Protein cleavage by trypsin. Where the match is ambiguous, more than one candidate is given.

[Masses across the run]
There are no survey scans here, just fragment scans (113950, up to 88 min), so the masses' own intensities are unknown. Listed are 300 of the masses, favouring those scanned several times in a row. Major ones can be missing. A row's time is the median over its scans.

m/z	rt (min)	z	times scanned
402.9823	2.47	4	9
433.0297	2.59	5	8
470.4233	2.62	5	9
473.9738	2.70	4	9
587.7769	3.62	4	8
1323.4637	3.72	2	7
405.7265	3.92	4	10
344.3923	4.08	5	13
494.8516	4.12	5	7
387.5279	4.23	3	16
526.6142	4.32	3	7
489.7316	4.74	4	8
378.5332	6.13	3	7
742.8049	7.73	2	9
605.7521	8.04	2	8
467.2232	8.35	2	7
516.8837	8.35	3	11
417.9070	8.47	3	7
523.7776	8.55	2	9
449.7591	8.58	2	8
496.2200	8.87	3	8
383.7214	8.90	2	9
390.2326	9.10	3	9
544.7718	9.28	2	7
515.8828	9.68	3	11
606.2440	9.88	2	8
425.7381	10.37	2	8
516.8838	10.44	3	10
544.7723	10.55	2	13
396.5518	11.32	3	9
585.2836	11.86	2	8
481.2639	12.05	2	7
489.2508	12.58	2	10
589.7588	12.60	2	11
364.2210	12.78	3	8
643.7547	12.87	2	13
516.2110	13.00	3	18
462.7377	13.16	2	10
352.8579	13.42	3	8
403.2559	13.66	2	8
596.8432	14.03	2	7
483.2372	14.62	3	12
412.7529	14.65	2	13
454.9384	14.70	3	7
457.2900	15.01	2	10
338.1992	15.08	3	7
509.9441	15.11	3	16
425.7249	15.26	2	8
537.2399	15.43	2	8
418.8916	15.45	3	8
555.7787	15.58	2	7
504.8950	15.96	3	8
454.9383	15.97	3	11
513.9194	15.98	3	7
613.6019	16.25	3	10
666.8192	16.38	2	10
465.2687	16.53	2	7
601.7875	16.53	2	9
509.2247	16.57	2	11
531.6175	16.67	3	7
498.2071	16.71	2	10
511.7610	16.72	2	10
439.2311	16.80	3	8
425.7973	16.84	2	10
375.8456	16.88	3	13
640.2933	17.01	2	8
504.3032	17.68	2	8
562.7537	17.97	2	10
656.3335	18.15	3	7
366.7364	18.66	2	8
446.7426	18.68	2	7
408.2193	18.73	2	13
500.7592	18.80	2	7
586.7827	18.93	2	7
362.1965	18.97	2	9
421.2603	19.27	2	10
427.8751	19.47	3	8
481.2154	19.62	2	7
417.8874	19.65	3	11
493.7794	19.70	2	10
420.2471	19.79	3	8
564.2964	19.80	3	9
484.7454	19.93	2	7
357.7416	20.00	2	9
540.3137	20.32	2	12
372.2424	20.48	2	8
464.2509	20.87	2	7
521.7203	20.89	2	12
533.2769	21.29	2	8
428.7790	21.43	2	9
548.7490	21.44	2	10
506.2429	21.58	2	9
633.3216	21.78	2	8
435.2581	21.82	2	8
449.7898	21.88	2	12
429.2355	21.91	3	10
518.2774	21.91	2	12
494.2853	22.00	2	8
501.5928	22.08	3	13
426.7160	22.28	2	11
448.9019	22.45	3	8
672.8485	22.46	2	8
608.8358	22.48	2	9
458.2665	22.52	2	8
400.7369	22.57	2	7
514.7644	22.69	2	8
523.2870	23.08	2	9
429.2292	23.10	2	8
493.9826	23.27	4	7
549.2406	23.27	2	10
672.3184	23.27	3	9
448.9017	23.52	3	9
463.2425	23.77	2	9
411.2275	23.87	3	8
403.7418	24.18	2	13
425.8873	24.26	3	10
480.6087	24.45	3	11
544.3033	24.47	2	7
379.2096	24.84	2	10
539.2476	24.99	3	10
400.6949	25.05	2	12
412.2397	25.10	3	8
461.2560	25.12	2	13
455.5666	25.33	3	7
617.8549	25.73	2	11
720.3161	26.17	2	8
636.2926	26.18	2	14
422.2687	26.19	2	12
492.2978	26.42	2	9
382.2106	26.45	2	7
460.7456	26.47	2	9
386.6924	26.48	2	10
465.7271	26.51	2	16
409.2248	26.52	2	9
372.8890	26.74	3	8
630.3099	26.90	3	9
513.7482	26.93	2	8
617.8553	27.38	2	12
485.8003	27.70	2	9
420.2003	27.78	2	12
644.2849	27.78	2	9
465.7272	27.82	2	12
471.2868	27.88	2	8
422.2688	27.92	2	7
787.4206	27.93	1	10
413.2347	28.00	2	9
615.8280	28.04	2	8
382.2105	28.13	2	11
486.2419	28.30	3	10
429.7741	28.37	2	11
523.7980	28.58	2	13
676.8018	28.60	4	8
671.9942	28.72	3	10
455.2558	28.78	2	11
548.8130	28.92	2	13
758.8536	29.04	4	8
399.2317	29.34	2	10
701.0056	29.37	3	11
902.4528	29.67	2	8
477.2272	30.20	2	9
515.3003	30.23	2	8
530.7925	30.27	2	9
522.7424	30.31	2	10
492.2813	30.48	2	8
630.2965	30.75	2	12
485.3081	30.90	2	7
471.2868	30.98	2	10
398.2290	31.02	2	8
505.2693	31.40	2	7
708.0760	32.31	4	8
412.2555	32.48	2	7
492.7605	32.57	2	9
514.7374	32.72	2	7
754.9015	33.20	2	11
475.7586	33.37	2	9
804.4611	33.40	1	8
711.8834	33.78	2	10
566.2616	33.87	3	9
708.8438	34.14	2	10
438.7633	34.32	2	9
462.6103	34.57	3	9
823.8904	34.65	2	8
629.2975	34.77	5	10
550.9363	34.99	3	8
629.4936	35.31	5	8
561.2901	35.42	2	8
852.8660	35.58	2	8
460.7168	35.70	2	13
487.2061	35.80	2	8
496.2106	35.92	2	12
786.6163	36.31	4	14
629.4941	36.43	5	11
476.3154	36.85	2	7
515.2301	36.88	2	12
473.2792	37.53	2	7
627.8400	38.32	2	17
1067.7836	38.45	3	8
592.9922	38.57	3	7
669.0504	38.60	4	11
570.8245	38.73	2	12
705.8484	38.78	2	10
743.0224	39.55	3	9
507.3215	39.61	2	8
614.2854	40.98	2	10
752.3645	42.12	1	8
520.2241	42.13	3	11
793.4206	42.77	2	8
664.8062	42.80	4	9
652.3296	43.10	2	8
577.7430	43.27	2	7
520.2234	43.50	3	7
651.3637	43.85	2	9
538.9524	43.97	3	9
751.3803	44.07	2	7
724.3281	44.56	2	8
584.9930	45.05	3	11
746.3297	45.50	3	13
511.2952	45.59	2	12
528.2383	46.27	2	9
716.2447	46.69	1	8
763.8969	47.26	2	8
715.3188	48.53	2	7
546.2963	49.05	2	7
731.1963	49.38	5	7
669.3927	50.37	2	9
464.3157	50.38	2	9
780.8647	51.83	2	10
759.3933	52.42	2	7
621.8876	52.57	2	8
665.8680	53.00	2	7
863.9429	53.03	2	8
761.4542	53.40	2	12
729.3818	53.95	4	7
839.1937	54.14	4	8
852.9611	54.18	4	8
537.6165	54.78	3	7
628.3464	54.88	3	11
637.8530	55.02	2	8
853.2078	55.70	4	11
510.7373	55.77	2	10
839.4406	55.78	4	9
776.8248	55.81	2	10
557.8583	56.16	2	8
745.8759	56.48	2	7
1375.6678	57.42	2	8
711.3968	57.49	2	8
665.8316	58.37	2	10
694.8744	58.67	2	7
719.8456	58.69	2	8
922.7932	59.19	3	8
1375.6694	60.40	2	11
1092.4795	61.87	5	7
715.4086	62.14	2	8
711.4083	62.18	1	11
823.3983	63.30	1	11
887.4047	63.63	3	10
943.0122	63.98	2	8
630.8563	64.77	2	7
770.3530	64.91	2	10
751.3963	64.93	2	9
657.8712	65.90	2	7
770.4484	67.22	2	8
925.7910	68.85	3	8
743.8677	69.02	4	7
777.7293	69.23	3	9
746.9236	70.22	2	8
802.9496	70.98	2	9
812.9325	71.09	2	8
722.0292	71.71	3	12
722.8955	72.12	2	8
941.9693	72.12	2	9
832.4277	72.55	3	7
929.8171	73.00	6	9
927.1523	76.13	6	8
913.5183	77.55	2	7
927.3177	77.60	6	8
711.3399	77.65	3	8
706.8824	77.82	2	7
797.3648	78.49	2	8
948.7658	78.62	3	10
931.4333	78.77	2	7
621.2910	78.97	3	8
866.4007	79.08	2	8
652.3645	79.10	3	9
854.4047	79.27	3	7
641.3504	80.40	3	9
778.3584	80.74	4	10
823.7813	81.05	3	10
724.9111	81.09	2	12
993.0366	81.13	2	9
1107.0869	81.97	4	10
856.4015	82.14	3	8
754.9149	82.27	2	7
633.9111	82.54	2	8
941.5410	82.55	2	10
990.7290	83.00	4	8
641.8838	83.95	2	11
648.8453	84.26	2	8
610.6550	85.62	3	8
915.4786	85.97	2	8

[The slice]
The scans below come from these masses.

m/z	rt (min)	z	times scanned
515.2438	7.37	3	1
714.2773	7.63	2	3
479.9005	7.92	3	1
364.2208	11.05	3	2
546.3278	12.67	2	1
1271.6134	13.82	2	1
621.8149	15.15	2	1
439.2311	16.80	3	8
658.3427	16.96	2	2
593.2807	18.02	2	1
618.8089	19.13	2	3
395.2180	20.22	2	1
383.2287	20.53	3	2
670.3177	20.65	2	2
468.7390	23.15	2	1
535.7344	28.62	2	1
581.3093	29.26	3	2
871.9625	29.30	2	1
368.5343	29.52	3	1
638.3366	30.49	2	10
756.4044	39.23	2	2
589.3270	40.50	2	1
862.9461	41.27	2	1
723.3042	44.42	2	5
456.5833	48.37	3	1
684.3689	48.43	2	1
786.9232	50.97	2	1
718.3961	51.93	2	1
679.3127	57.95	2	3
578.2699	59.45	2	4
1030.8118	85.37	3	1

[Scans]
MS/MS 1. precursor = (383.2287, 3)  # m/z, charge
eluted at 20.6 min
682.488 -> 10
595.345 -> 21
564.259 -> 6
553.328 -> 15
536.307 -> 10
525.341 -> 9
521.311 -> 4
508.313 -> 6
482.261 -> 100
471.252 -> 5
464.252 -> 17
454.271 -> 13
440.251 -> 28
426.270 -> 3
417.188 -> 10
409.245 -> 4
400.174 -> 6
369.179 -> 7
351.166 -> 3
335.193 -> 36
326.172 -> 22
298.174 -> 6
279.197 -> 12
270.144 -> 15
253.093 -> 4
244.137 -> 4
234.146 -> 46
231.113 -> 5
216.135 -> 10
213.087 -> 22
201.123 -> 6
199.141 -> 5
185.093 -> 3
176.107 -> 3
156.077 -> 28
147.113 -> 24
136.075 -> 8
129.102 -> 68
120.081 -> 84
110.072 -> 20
Peak annotations:
- 482.261: y4
- 120.081: Imm-F
- 129.102: y1-H2O
- 234.146: y2
- 335.193: y3
- 440.251: b4
- 147.113: y1
- 326.172: int PDI
- 213.087: int PD
- 595.345: y5
- 464.252: y4-H2O
- 536.307: b5-NH3
- 216.135: y2-H2O
- 298.174: y5²⁺
- 185.093: int PD-CO
Plausible peptides:
1) VKPDILFTSK (very high, 99%)

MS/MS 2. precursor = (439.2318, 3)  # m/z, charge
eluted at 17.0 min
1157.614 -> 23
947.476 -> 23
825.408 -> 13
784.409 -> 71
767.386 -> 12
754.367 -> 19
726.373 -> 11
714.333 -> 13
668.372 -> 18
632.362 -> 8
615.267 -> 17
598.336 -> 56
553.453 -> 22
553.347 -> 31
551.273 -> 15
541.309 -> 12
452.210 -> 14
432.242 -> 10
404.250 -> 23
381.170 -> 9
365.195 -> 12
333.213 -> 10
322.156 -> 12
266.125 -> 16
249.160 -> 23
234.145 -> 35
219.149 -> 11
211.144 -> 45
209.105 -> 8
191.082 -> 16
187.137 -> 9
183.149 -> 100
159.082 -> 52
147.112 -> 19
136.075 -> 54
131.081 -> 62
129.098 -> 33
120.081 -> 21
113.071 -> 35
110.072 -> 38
Peak annotations:
- 183.149: int PL-CO
- 784.409: y7
- 131.081: a2
- 598.336: y6
- 136.075: Imm-Y
- 211.144: int PL
- 110.072: Imm-H
- 234.145: y2
- 947.476: y8
- 1157.614: y10
- 404.250: y4
- 147.112: y1
- 754.367: int PLYWGH
- 266.125: int GHA
- 541.309: y5
- 767.386: y7-NH3
- 365.195: int GHAV
- 333.213: y3
- 381.170: int WGH
- 209.105: int HA
Plausible peptides:
1) GTPLYWGHAVSK (very high, 99%)

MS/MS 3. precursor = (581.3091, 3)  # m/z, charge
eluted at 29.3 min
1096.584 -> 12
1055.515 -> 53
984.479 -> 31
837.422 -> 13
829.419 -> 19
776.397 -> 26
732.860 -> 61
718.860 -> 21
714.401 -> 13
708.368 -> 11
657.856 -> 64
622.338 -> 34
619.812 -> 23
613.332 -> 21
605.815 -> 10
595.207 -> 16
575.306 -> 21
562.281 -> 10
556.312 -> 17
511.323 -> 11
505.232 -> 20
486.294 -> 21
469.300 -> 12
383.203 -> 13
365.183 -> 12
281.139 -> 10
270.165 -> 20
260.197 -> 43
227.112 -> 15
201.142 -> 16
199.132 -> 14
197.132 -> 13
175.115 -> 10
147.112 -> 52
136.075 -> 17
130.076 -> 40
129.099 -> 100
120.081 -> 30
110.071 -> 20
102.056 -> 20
Peak annotations:
- 657.856: y11²⁺
- 732.860: b13-H2O²⁺
- 147.112: y1
- 260.197: y2
- 622.338: y10²⁺
- 120.081: Imm-F
- 619.812: b11-H2O²⁺
- 613.332: y10-H2O²⁺
- 486.294: y4
- 575.306: precursor-H2O³⁺
- 102.056: Imm-E
- 383.203: int ERP
- 714.401: y12²⁺
- 1096.584: y9
Plausible peptides:
1) QGEIAFEERPVPEIK (very high, 99%)

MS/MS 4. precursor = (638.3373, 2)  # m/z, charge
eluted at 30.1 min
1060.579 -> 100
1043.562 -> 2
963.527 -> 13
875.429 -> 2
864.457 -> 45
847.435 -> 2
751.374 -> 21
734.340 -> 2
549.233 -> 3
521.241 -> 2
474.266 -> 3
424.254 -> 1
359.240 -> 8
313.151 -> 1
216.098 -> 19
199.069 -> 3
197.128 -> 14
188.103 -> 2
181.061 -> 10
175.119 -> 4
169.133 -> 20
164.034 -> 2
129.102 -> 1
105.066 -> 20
Peak annotations:
- 1060.579: y9
- 864.457: y7
- 751.374: y6
- 169.133: int PV-CO
- 216.098: b2
- 197.128: int PV
- 963.527: y8
- 359.240: y3
- 175.119: y1
- 474.266: y4
- 199.069: b2-NH3
- 1043.562: y9-NH3
- 847.435: y7-NH3
- 734.340: y6-NH3
- 188.103: a2
- 424.254: int PVLN
- 313.151: b3
Plausible peptides:
1) SQPVLNYDALR (very high, 99%)

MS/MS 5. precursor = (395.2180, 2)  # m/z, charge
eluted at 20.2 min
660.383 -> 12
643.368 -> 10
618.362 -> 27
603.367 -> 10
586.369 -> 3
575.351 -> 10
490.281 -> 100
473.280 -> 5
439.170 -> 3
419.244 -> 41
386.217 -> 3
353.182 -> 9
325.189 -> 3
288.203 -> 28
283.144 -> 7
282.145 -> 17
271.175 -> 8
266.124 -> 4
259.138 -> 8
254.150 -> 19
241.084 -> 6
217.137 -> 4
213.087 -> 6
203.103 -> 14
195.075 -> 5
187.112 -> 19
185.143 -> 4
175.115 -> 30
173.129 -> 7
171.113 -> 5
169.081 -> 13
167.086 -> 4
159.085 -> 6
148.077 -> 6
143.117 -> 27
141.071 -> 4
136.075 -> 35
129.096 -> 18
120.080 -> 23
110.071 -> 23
Peak annotations:
- 490.281: y4
- 419.244: y3
- 175.115: y1
- 288.203: y2
- 143.117: int GI-CO
- 282.145: b3-H2O
- 660.383: y6
- 603.367: y5
- 643.368: y6-NH3
- 353.182: b4-H2O
- 271.175: y2-NH3
- 171.113: int GI
- 386.217: precursor-H2O²⁺
Plausible peptides:
1) EGIAMLR (very high, 99%)

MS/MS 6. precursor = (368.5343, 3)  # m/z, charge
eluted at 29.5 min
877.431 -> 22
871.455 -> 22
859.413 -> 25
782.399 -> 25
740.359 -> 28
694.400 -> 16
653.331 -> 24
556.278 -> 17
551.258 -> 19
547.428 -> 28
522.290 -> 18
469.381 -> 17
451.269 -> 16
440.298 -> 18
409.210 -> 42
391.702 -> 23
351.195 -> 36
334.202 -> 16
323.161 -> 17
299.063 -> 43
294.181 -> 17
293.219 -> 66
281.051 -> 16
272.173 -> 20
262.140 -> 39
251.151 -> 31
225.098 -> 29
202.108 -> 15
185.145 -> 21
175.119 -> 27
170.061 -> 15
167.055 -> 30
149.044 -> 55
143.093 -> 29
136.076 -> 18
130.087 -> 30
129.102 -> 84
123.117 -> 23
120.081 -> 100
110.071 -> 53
Peak annotations:
- 120.081: Imm-F
- 129.102: y1-H2O
- 110.071: Imm-H
- 409.210: y3
- 262.140: y2
- 130.087: y1-NH3
- 740.359: y6
- 859.413: y7-H2O
- 653.331: y5
- 877.431: y7
- 556.278: y4
- 451.269: b4
Plausible peptides:
1) LIHSPFFDK (very high, 99%)

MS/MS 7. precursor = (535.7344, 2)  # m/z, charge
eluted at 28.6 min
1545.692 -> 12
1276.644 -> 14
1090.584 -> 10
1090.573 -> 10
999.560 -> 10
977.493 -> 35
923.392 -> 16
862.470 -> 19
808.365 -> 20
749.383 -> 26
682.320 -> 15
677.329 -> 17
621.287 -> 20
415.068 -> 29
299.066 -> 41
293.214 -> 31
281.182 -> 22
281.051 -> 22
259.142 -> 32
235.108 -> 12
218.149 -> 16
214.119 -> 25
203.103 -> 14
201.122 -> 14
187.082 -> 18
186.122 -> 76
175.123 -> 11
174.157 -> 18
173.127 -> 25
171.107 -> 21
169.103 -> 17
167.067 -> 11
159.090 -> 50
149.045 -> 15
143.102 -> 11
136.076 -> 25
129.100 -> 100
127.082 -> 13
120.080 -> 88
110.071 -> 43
Peak annotations:
- 120.080: Imm-F
- 159.090: Imm-W
- 808.365: y6
- 677.329: y5
- 923.392: y7
- 235.108: a2
Plausible peptides:
1) FDMSWQEK (high, 90%)

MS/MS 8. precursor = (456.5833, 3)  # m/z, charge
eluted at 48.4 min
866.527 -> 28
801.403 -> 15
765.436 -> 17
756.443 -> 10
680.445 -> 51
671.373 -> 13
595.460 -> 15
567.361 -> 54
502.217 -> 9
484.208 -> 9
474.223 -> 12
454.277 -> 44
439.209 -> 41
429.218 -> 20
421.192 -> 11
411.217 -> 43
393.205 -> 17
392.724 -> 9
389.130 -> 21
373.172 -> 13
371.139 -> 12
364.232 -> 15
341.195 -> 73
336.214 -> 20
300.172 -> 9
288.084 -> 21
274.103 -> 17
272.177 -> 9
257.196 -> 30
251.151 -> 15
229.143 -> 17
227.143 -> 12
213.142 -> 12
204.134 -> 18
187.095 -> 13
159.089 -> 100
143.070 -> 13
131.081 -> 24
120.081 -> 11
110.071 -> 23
Peak annotations:
- 159.089: Imm-W
- 341.195: y3
- 567.361: y5
- 680.445: y6
- 454.277: y4
- 866.527: y7
- 131.081: a2
- 110.071: Imm-H
- 389.130: b4
- 288.084: int GDD
- 204.134: y2
- 274.103: b3
- 364.232: int IIH
- 251.151: int IH
- 474.223: a5
- 272.177: int LW-CO
- 484.208: b5-H2O
- 502.217: b5
- 300.172: int LW
Plausible peptides:
1) TGDDLWLIIHGK (very high, 99%)

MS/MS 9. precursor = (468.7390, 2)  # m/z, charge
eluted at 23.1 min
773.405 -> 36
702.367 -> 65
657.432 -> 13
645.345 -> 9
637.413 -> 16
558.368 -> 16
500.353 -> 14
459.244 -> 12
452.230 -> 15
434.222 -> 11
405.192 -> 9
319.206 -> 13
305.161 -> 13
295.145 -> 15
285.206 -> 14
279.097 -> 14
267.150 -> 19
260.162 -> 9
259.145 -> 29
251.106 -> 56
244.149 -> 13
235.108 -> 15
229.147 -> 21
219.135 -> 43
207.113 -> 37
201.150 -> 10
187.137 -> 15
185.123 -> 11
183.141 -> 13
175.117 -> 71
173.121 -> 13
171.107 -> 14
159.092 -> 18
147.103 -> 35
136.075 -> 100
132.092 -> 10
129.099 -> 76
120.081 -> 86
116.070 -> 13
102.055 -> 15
Peak annotations:
- 136.075: Imm-Y
- 120.081: Imm-F
- 175.117: y1
- 702.367: y6
- 207.113: a2
- 773.405: y7
- 235.108: b2
- 459.244: y3
- 645.345: y5
Plausible peptides:
1) YAGSVFHR (very high, 99%)

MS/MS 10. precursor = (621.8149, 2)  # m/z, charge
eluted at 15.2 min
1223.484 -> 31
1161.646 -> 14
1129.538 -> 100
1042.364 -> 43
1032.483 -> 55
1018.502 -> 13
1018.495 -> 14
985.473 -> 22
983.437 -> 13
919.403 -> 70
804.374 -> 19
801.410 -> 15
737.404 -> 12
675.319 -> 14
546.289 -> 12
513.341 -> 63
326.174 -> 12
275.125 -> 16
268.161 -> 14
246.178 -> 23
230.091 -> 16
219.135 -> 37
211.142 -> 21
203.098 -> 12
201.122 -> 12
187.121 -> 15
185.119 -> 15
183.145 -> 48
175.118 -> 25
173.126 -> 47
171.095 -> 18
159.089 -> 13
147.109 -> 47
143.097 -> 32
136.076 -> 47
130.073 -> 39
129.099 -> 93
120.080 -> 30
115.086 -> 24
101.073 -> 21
Peak annotations:
- 1129.538: y10
- 919.403: y8
- 1032.483: y9
- 211.142: b2
- 804.374: y7
- 983.437: b9
- 546.289: y5
- 326.174: int PLD
Plausible peptides:
1) IPLDEEGDNIK (very high, 99%)

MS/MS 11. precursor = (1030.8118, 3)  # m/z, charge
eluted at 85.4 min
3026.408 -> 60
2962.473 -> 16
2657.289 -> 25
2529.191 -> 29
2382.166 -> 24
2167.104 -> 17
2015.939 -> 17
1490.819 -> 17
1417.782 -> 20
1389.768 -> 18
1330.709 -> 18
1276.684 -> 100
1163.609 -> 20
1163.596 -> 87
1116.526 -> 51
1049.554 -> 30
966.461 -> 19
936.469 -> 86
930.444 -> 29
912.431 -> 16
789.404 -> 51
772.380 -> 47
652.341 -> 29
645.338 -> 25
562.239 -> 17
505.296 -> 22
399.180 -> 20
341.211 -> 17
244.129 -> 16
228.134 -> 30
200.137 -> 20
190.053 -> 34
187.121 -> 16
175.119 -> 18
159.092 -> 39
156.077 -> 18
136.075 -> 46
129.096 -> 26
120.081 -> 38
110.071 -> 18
Peak annotations:
- 1276.684: y10
- 1163.596: y9
- 936.469: y7
- 789.404: y6
- 772.380: y6-NH3
- 136.075: Imm-Y
- 120.081: Imm-F
- 190.053: b1
- 228.134: int IN
- 1049.554: y8
- 652.341: y5
- 2529.191: y21
- 2657.289: y22
- 2382.166: y20
- 175.119: y1
- 1389.768: y11
- 110.071: Imm-H
- 2167.104: y18
- 1490.819: y12
- 244.129: int DK
Plausible peptides:
1) (+42.01)-M(+15.99)EDKM(+15.99)SQMESSIETIINIFHQYSVR (moderate, 65%)
2) (+42.01)-M(+15.99)EDKMSQM(+15.99)ESSIETIINIFHQYSVR (very low, 30%)
3) (+42.01)-MEDKM(+15.99)SQM(+15.99)ESSIETIINIFHQYSVR (very low, 5%)

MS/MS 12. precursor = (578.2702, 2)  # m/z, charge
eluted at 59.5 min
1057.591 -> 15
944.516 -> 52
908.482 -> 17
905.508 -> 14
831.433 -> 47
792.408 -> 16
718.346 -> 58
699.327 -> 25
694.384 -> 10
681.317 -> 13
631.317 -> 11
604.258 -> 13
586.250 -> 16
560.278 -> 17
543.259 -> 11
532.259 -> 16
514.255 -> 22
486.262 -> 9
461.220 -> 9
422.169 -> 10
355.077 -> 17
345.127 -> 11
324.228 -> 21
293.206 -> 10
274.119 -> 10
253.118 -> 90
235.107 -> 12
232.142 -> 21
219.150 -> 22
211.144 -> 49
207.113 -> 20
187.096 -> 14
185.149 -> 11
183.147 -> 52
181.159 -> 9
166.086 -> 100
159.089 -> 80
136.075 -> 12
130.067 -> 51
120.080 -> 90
Peak annotations:
- 166.086: y1
- 120.080: Imm-F
- 253.118: y2
- 159.089: Imm-W
- 699.327: b7-H2O
- 586.250: b6-H2O
- 604.258: b6
- 235.107: y2-H2O
Plausible peptides:
1) TGTSEQLWSF (moderate, 80%)

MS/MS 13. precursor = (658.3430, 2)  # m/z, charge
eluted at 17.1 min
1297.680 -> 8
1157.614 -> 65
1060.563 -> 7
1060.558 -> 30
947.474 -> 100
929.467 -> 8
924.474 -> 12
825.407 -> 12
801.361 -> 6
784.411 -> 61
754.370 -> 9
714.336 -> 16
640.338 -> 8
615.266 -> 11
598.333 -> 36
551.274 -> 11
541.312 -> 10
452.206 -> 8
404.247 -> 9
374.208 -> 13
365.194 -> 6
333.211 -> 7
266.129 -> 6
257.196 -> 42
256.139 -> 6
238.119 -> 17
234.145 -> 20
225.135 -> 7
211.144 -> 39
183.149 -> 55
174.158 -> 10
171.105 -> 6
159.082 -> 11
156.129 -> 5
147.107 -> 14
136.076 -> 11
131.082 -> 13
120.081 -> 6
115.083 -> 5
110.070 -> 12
Same neutral mass as scan 2, at another charge and at about the same time. Shared peaks include that scan's y2, y3, y4, y5, y6, y7, y8 and y10.
Peak annotations:
- 947.474: y8
- 1157.614: y10
- 784.411: y7
- 183.149: int PL-CO
- 211.144: int PL
- 598.333: y6
- 1060.558: y9
- 234.145: y2
- 238.119: b3-H2O
- 131.082: a2
- 374.208: int PLY
- 110.070: Imm-H
- 136.076: Imm-Y
- 541.312: y5
- 404.247: y4
- 754.370: int PLYWGH
- 929.467: y8-H2O
- 452.206: int WGHA
- 333.211: y3
- 365.194: int GHAV
Plausible peptides:
1) GTPLYWGHAVSK (very high, 99%)

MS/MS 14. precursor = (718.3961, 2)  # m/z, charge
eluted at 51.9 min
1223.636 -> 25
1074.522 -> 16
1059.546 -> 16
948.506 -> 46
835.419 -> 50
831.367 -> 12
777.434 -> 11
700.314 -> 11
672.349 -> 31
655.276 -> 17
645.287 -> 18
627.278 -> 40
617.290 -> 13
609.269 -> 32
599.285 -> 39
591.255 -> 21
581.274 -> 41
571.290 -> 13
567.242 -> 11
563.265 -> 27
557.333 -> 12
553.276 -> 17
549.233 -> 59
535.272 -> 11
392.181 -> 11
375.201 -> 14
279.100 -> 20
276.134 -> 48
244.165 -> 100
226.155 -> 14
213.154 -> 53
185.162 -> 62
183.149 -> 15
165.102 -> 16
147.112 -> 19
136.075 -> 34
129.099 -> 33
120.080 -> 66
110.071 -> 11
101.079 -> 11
Peak annotations:
- 244.165: y2
- 120.080: Imm-F
- 185.162: a2
- 835.419: y7
- 276.134: int FQ
- 948.506: y8
- 136.075: Imm-Y
- 672.349: y6
- 1223.636: y10
- 279.100: int YN(+0.98)
- 147.112: y1
- 1059.546: y9-NH3
- 226.155: y2-H2O
- 375.201: int VFQ
- 557.333: y5
- 392.181: int LYN(+0.98)
Plausible peptides:
1) IVFQLYN(+0.98)DVVPK (very high, 98%)

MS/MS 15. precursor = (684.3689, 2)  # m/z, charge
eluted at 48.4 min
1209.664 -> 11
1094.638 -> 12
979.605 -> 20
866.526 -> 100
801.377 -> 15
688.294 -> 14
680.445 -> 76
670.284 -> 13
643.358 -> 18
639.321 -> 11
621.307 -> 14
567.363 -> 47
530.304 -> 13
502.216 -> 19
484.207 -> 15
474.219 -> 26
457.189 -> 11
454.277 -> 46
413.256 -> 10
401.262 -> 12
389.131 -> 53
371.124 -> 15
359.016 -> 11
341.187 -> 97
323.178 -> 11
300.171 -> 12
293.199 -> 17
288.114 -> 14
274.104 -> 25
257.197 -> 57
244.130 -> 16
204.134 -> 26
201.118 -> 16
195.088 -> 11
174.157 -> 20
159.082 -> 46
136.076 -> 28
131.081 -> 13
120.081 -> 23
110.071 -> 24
Same neutral mass as scan 8, at another charge and at about the same time. Shared peaks include that scan's b3, b4, b5, y2, y4, y5, y6 and y7.
Peak annotations:
- 866.526: y7
- 680.445: y6
- 389.131: b4
- 567.363: y5
- 454.277: y4
- 204.134: y2
- 474.219: a5
- 274.104: b3
- 110.071: Imm-H
- 979.605: y8
- 502.216: b5
- 801.377: b7
- 484.207: b5-H2O
- 371.124: b4-H2O
- 688.294: b6
- 131.081: a2
- 670.284: b6-H2O
- 1094.638: y9
- 300.171: int LW
- 1209.664: y10
- 195.088: int HG
- 413.256: int LWL
Plausible peptides:
1) TGDDLWLIIHGK (very high, 99%)

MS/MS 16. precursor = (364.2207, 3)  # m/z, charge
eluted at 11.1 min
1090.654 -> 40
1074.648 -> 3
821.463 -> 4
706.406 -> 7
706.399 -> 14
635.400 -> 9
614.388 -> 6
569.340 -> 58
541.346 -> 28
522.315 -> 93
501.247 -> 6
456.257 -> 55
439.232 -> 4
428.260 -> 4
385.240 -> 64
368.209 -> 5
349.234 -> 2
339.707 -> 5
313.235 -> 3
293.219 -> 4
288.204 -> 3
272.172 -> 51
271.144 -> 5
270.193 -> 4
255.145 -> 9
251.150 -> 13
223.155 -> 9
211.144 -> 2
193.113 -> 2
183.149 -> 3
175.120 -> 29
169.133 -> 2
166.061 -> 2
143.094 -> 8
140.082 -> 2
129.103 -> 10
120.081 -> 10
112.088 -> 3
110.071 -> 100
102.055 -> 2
Peak annotations:
- 110.071: Imm-H
- 522.315: y4
- 569.340: b5
- 456.257: b4
- 272.172: y2
- 1090.654: precursor
- 175.120: y1
- 541.346: a5
- 706.399: b6
- 251.150: int LH
- 255.145: y2-NH3
- 635.400: y5
- 223.155: int LH-CO
- 439.232: b4-NH3
- 270.193: b2
- 428.260: a4
- 821.463: y7
- 183.149: int LP-CO
- 112.088: Imm-R-NH3
- 211.144: int LP
- 193.113: b3²⁺
Plausible peptides:
1) RIDALHLPR (very high, 99%)

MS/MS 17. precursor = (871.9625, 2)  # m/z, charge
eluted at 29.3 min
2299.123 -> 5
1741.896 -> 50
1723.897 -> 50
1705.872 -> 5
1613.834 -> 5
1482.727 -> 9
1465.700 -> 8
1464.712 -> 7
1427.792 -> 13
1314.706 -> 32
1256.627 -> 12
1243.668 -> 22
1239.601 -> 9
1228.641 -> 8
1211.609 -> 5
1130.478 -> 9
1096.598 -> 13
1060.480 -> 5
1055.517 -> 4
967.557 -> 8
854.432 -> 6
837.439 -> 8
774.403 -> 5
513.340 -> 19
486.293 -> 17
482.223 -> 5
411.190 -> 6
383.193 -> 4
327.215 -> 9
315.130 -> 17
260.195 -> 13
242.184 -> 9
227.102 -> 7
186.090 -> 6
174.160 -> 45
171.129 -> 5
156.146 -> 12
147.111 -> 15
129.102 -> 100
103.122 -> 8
Peak annotations:
- 129.102: y1-H2O
- 1314.706: y11
- 1243.668: y10
- 486.293: y4
- 315.130: b3
- 147.111: y1
- 260.195: y2
- 1427.792: y12
- 1096.598: y9
- 1256.627: b11
- 1239.601: b11-NH3
- 242.184: y2-H2O
- 1482.727: b13
- 1465.700: b13-NH3
- 967.557: y8
- 1464.712: b13-H2O
- 186.090: b2
- 411.190: b4-NH3
- 482.223: b5-NH3
- 1613.834: y14
Plausible peptides:
1) QGEIAFEERPVPEIK as its M+1 isotope (very high, 99%)

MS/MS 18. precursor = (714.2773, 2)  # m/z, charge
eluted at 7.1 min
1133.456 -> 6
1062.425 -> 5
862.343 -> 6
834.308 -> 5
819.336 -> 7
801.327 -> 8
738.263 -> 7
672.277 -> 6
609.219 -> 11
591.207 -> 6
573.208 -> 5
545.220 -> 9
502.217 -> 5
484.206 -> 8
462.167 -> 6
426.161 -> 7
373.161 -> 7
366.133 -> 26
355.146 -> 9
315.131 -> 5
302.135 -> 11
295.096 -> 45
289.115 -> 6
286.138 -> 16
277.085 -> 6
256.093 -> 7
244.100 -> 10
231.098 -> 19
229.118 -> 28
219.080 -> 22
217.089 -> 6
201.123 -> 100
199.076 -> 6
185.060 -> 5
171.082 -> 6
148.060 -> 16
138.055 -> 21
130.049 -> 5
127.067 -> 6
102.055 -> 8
Peak annotations:
- 201.123: a2
- 295.096: y2
- 229.118: b2
- 366.133: y3
- 219.080: int AM(+15.99)
- 231.098: y2-CH4SO
- 148.060: y1
- 286.138: b3
- 302.135: y3-CH4SO
- 609.219: y5
- 545.220: y5-CH4SO
- 484.206: b5-H2O
- 102.055: Imm-E
- 801.327: b8-H2O
- 819.336: b8
- 738.263: y6
- 277.085: y2-H2O
- 591.207: y5-H2O
- 462.167: int DQAM(+15.99)
- 862.343: y8-CH4SO
- 1133.456: b11
- 502.217: b5
- 1062.425: b10
- 315.131: int DQA
- 130.049: y1-H2O
Plausible peptides:
1) DIGSESTEDQAM(+15.99)E (very high, 99%)

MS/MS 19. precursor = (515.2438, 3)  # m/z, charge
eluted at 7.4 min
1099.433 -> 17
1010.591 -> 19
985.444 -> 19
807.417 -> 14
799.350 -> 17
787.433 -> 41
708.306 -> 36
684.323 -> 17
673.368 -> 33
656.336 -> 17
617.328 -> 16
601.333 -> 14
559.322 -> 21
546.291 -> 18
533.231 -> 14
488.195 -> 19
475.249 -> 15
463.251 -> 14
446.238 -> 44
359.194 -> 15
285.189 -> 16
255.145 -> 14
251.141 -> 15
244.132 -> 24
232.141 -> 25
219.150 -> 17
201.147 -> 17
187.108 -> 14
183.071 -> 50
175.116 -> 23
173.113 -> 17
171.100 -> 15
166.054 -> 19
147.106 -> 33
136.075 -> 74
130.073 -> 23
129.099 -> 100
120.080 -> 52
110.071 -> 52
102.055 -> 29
Peak annotations:
- 136.075: Imm-Y
- 110.071: Imm-H
- 446.238: y4
- 708.306: b7
- 673.368: y6
- 175.116: y1
- 559.322: y5
- 656.336: y6-NH3
- 171.100: y3-H2O²⁺
- 255.145: y2-NH3
Plausible peptides:
1) HLGNNDGYNLSSPR (high, 90%)

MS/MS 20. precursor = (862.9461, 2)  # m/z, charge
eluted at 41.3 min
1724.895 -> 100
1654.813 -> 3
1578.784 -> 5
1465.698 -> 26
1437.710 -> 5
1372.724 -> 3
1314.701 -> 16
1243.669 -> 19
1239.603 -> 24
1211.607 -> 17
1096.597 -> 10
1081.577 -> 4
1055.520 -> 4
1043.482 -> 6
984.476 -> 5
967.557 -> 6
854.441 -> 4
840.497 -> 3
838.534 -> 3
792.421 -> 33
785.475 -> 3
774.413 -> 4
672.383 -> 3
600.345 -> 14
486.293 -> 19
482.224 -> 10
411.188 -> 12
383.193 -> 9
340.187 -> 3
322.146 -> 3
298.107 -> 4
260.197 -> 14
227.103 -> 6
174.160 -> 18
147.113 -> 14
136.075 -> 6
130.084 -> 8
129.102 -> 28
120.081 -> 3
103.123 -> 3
Against scan 3, the neutral mass is about 17.03 Da lighter. Shared peaks include scan 3's y1, y2, y4 and y9.
Peak annotations:
- 1724.895: precursor
- 129.102: y1-H2O
- 1465.698: b13
- 1239.603: b11
- 486.293: y4
- 1243.669: y10
- 1211.607: a11
- 1314.701: y11
- 260.197: y2
- 147.113: y1
- 411.188: b4
- 1096.597: y9
- 482.224: b5
- 383.193: a4
- 227.103: int PE
- 967.557: y8
- 1043.482: b9
- 1578.784: b14
- 1437.710: a13
- 854.441: precursor-NH3²⁺
- 298.107: b3
- 340.187: int PEI
- 120.081: Imm-F
Plausible peptides:
1) (-17.03)-QGEIAFEERPVPEIK (very high, 99%)

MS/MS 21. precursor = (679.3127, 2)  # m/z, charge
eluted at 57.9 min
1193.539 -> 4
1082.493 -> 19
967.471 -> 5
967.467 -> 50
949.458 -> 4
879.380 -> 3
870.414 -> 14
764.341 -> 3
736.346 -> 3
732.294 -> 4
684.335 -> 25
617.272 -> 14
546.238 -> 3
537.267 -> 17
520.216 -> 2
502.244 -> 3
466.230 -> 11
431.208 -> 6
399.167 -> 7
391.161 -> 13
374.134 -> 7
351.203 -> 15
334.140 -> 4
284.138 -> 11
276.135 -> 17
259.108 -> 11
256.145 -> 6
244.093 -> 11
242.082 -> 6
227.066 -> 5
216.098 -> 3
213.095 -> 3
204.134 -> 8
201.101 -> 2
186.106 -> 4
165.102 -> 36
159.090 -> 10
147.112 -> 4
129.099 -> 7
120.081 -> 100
Peak annotations:
- 120.081: Imm-F
- 967.467: y8
- 684.335: y6
- 1082.493: y9
- 276.135: b2
- 537.267: y5
- 351.203: y3
- 617.272: int PWFAD
- 870.414: y7
- 391.161: b3
- 259.108: b2-NH3
- 466.230: y4
- 244.093: int QD
- 284.138: int PW
- 159.090: Imm-W
- 204.134: y2
- 374.134: b3-NH3
- 399.167: int DPW
- 431.208: int PWF
- 256.145: int PW-CO
- 147.112: y1
- 334.140: int FAD
- 949.458: y8-H2O
- 546.238: int DPWF
- 502.244: int PWFA
- 764.341: int PWFADF
- 216.098: int QD-CO
- 520.216: int WFAD
Plausible peptides:
1) FQDPWFADFGK (very high, 99%)

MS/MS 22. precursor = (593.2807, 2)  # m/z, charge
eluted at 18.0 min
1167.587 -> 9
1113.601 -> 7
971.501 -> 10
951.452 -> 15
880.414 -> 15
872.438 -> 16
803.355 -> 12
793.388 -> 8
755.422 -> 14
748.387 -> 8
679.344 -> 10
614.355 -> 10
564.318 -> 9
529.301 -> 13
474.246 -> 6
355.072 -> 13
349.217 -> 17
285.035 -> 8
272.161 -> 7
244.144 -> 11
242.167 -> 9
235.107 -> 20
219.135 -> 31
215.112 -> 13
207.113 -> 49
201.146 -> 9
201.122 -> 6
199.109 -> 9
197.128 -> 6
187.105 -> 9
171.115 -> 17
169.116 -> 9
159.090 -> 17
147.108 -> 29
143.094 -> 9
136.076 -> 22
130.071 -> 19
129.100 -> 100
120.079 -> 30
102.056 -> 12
Peak annotations:
- 207.113: a2
- 120.079: Imm-F
- 235.107: b2
- 951.452: y9
- 880.414: y8
- 679.344: y6
- 564.318: y5
- 793.388: y7
Plausible peptides:
1) SFASNDGVNFK (very high, 99%)

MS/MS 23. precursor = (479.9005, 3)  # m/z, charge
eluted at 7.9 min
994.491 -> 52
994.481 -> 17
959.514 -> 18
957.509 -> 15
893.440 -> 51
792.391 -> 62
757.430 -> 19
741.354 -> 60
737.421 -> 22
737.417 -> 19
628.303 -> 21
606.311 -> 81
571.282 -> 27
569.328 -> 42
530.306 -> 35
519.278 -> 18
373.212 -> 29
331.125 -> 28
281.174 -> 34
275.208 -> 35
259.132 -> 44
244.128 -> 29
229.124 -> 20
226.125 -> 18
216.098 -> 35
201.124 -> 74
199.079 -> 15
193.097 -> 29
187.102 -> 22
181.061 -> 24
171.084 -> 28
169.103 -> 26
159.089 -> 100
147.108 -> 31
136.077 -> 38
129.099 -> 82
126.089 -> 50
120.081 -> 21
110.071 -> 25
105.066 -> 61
Peak annotations:
- 159.089: Imm-W
- 606.311: y5
- 792.391: y6
- 893.440: y7
- 275.208: y2
- 216.098: b2
- 373.212: y3-NH3
- 331.125: b3
- 519.278: y4
- 994.481: y8
Plausible peptides:
1) SQDITTWSEDKK (very high, 99%)

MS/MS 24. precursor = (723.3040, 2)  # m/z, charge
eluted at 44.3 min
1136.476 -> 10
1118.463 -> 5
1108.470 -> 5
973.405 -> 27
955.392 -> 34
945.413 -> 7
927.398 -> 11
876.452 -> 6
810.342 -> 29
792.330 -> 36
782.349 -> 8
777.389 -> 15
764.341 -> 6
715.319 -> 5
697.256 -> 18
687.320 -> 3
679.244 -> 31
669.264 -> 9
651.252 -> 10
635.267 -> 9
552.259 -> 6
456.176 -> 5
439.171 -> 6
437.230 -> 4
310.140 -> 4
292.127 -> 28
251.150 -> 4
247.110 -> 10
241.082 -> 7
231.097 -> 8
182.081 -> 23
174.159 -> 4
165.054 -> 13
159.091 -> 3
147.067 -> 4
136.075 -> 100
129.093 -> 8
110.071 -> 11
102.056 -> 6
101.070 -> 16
Peak annotations:
- 136.075: Imm-Y
- 792.330: b6-H2O
- 955.392: b7-H2O
- 679.244: b5-H2O
- 810.342: b6
- 292.127: y2-H2O
- 973.405: b7
- 182.081: y1
- 697.256: b5
- 101.070: Imm-Q
- 110.071: Imm-H
- 1136.476: b8
- 669.264: a5
- 782.349: a6
- 231.097: a2
- 241.082: b2-H2O
- 945.413: a7
- 102.056: a1
- 439.171: int DWH
- 552.259: int DWHL
- 1118.463: b8-H2O
- 456.176: y3-NH3
- 1108.470: a8
- 251.150: int HL
- 437.230: int WHL
- 310.140: y2
- 159.091: Imm-W
Plausible peptides:
1) EEDWHLYYQY (low, 50%)
2) EEDWHIYYQY (low, 50%)

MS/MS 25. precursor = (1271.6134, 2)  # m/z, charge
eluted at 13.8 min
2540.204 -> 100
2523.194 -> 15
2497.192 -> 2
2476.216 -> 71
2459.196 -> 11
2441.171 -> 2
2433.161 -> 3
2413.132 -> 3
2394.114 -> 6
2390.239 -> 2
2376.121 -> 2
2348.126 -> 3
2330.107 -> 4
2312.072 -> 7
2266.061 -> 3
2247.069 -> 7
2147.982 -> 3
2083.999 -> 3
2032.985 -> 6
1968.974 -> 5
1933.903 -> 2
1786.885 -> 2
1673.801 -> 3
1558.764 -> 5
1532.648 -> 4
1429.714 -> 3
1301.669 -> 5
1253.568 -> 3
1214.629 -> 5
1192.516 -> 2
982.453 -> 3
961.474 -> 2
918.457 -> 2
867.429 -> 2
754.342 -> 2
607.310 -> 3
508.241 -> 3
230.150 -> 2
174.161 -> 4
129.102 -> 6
Peak annotations:
- 2540.204: precursor
- 2247.069: b19-H2O
- 2394.114: b20
- 129.102: y1-H2O
- 2032.985: y17
- 1558.764: y13
- 1968.974: y17-CH4SO
- 1214.629: y10
- 1301.669: y11
- 2330.107: b20-CH4SO
- 982.453: b8
- 1673.801: y14
- 2147.982: y18
- 508.241: b4
- 607.310: b5
- 1429.714: y12
- 2083.999: y18-CH4SO
- 918.457: b8-CH4SO
- 961.474: y8
- 867.429: b7
- 1786.885: y15
- 230.150: b2
- 1933.903: y16
- 2376.121: b20-H2O
- 754.342: b6
Plausible peptides:
1) TKYDVM(+15.99)IDEQSPRPNQQAFEK as its M+2 isotope (very high, 99%)

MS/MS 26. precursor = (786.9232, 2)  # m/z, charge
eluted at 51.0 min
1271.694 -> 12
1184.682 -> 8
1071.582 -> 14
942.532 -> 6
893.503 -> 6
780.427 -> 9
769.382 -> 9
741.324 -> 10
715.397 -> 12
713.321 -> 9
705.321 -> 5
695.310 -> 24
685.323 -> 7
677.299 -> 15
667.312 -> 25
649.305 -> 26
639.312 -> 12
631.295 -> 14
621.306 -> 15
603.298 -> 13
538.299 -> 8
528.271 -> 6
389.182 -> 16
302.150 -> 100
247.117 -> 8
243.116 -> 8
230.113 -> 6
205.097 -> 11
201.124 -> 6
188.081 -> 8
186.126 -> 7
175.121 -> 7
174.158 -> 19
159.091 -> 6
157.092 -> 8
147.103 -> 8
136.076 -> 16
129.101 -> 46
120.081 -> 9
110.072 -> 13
Peak annotations:
- 302.150: y2
- 136.076: Imm-Y
- 389.182: y3
- 1071.582: b9
- 1271.694: b11
- 205.097: y1
- 538.299: int PVVNQ
- 159.091: Imm-W
- 942.532: b8
Plausible peptides:
1) YKPVVNQIEISPW (high, 85%)

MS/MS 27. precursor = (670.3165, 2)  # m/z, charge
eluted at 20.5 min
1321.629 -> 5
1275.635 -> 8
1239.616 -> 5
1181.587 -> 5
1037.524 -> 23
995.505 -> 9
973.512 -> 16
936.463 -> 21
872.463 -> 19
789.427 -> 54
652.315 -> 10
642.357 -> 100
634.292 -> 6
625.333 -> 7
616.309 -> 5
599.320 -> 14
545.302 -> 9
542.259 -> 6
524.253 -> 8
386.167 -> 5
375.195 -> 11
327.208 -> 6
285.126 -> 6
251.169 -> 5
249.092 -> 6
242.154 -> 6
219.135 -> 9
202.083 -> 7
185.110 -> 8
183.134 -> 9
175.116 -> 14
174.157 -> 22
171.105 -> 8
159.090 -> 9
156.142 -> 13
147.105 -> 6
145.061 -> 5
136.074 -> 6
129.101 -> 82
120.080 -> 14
Peak annotations:
- 642.357: y6
- 789.427: y7
- 1037.524: y9
- 936.463: y8
- 872.463: y8-CH4SO
- 973.512: y9-CH4SO
- 120.080: Imm-F
- 175.116: y1
- 375.195: y3
- 545.302: y5
- 202.083: b3
- 625.333: y6-NH3
- 249.092: int TM(+15.99)
- 145.061: b2
- 386.167: b5-H2O
Plausible peptides:
1) SGGTTM(+15.99)FPGIAER (very high, 99%)

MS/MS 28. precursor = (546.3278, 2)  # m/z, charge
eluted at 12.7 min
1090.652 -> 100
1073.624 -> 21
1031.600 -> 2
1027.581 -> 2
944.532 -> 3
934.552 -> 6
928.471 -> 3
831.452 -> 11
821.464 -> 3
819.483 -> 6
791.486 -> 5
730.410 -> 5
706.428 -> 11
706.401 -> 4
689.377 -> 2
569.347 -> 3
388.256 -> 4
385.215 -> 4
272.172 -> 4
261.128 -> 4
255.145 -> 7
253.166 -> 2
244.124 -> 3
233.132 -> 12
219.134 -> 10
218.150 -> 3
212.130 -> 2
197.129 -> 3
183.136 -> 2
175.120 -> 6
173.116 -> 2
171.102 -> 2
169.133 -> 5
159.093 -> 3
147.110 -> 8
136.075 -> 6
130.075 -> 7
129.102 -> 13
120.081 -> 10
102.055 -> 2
Peak annotations:
- 1090.652: precursor
- 706.428: y6
- 255.145: y2-NH3
- 175.120: y1
- 819.483: b7
- 934.552: y8
- 791.486: a7
- 385.215: b3
- 272.172: y2
- 706.401: b6
- 569.347: b5
- 821.464: y7
- 689.377: b6-NH3
- 253.166: b2-NH3
Plausible peptides:
1) RIDALHLPR as its M+1 isotope (very high, 99%)

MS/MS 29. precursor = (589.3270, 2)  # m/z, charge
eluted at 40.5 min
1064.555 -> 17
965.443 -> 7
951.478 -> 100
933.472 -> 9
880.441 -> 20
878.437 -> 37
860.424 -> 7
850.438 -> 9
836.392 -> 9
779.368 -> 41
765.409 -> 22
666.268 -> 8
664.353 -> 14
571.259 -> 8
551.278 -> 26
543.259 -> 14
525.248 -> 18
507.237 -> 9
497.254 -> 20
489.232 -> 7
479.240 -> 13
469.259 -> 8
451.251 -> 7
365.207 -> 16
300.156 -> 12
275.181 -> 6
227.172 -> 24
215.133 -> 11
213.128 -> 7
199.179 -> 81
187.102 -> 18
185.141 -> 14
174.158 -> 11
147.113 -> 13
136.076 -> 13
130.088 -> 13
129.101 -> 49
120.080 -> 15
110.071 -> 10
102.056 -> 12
Peak annotations:
- 951.478: y9
- 199.179: a2
- 129.101: y1-H2O
- 551.278: y5
- 227.172: b2
- 765.409: y7
- 880.441: y8
- 1064.555: y10
- 120.080: Imm-F
- 664.353: y6
- 147.113: y1
- 130.088: y1-NH3
- 300.156: int IAD
- 102.056: Imm-E
- 933.472: y9-H2O
Plausible peptides:
1) IIADTLGEFAK (very high, 99%)

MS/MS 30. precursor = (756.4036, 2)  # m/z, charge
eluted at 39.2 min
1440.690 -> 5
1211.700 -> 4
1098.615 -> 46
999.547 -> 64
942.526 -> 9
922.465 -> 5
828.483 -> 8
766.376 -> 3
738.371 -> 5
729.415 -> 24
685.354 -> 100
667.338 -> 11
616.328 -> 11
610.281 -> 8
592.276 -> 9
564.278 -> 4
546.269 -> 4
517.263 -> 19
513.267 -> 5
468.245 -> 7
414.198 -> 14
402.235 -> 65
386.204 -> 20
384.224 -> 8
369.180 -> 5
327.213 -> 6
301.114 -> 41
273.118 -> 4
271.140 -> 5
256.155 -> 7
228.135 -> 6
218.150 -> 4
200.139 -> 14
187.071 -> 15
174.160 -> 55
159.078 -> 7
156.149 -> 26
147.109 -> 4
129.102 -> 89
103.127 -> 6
Peak annotations:
- 129.102: y1-H2O
- 402.235: y4
- 999.547: y10
- 1098.615: y11
- 301.114: b3
- 729.415: y7
- 386.204: a4
- 517.263: y5
- 187.071: b2
- 414.198: b4
- 200.139: y2-H2O
- 616.328: y6
- 942.526: y9
- 828.483: y8
- 384.224: y4-H2O
- 159.078: a2
- 228.135: int NI
- 513.267: b5
- 271.140: int VGN
- 1211.700: y12
- 273.118: a3
- 218.150: y2
- 766.376: b8-NH3
Plausible peptides:
1) GENIVGNVLVDPSAK (very high, 99%)

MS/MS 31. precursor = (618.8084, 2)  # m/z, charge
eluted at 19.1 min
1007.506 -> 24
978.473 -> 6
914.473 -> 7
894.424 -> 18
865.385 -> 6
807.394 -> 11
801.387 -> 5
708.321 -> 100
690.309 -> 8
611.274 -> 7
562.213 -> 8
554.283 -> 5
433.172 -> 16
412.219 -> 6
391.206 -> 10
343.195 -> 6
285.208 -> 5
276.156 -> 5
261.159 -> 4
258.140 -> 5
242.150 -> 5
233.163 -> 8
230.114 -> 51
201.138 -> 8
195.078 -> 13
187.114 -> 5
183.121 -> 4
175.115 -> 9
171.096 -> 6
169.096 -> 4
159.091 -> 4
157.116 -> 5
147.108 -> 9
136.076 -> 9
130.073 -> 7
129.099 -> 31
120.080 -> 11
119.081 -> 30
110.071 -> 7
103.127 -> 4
Peak annotations:
- 708.321: y6
- 230.114: b2
- 1007.506: y9
- 894.424: y8
- 433.172: int PGYD
- 807.394: y7
- 136.076: Imm-Y
- 690.309: y6-H2O
- 562.213: int PGYDE
- 611.274: y5
- 412.219: b4-H2O
- 343.195: b3
- 242.150: int QL
- 276.156: y2
Plausible peptides:
1) TQLSVPGYDEK (very high, 99%)

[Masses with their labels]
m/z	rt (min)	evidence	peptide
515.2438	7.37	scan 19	HLGNNDGYNLSSPR
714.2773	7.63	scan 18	DIGSESTEDQAM(+15.99)E
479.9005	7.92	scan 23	SQDITTWSEDKK
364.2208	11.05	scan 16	RIDALHLPR
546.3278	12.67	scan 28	RIDALHLPR as its M+1 isotope
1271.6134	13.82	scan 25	TKYDVM(+15.99)IDEQSPRPNQQAFEK as its M+2 isotope
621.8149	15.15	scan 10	IPLDEEGDNIK
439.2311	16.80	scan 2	GTPLYWGHAVSK
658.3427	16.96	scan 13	GTPLYWGHAVSK
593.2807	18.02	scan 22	SFASNDGVNFK
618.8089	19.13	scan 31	TQLSVPGYDEK
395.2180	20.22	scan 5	EGIAMLR
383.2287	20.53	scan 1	VKPDILFTSK
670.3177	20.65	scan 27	SGGTTM(+15.99)FPGIAER
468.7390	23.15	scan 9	YAGSVFHR
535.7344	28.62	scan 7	FDMSWQEK
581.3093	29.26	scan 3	QGEIAFEERPVPEIK
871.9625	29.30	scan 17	QGEIAFEERPVPEIK as its M+1 isotope
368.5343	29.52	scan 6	LIHSPFFDK
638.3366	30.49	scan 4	SQPVLNYDALR
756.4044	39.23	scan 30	GENIVGNVLVDPSAK
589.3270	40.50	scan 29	IIADTLGEFAK
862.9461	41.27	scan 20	(-17.03)-QGEIAFEERPVPEIK
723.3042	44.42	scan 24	EEDWHLYYQY (I or L uncertain)
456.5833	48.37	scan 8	TGDDLWLIIHGK
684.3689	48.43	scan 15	TGDDLWLIIHGK
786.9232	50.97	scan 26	YKPVVNQIEISPW
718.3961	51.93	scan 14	IVFQLYN(+0.98)DVVPK
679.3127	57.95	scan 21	FQDPWFADFGK
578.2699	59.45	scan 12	TGTSEQLWSF (uncertain)
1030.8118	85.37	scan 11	(+42.01)-M(+15.99)EDKM(+15.99)SQMESSIETIINIFHQYSVR (site uncertain)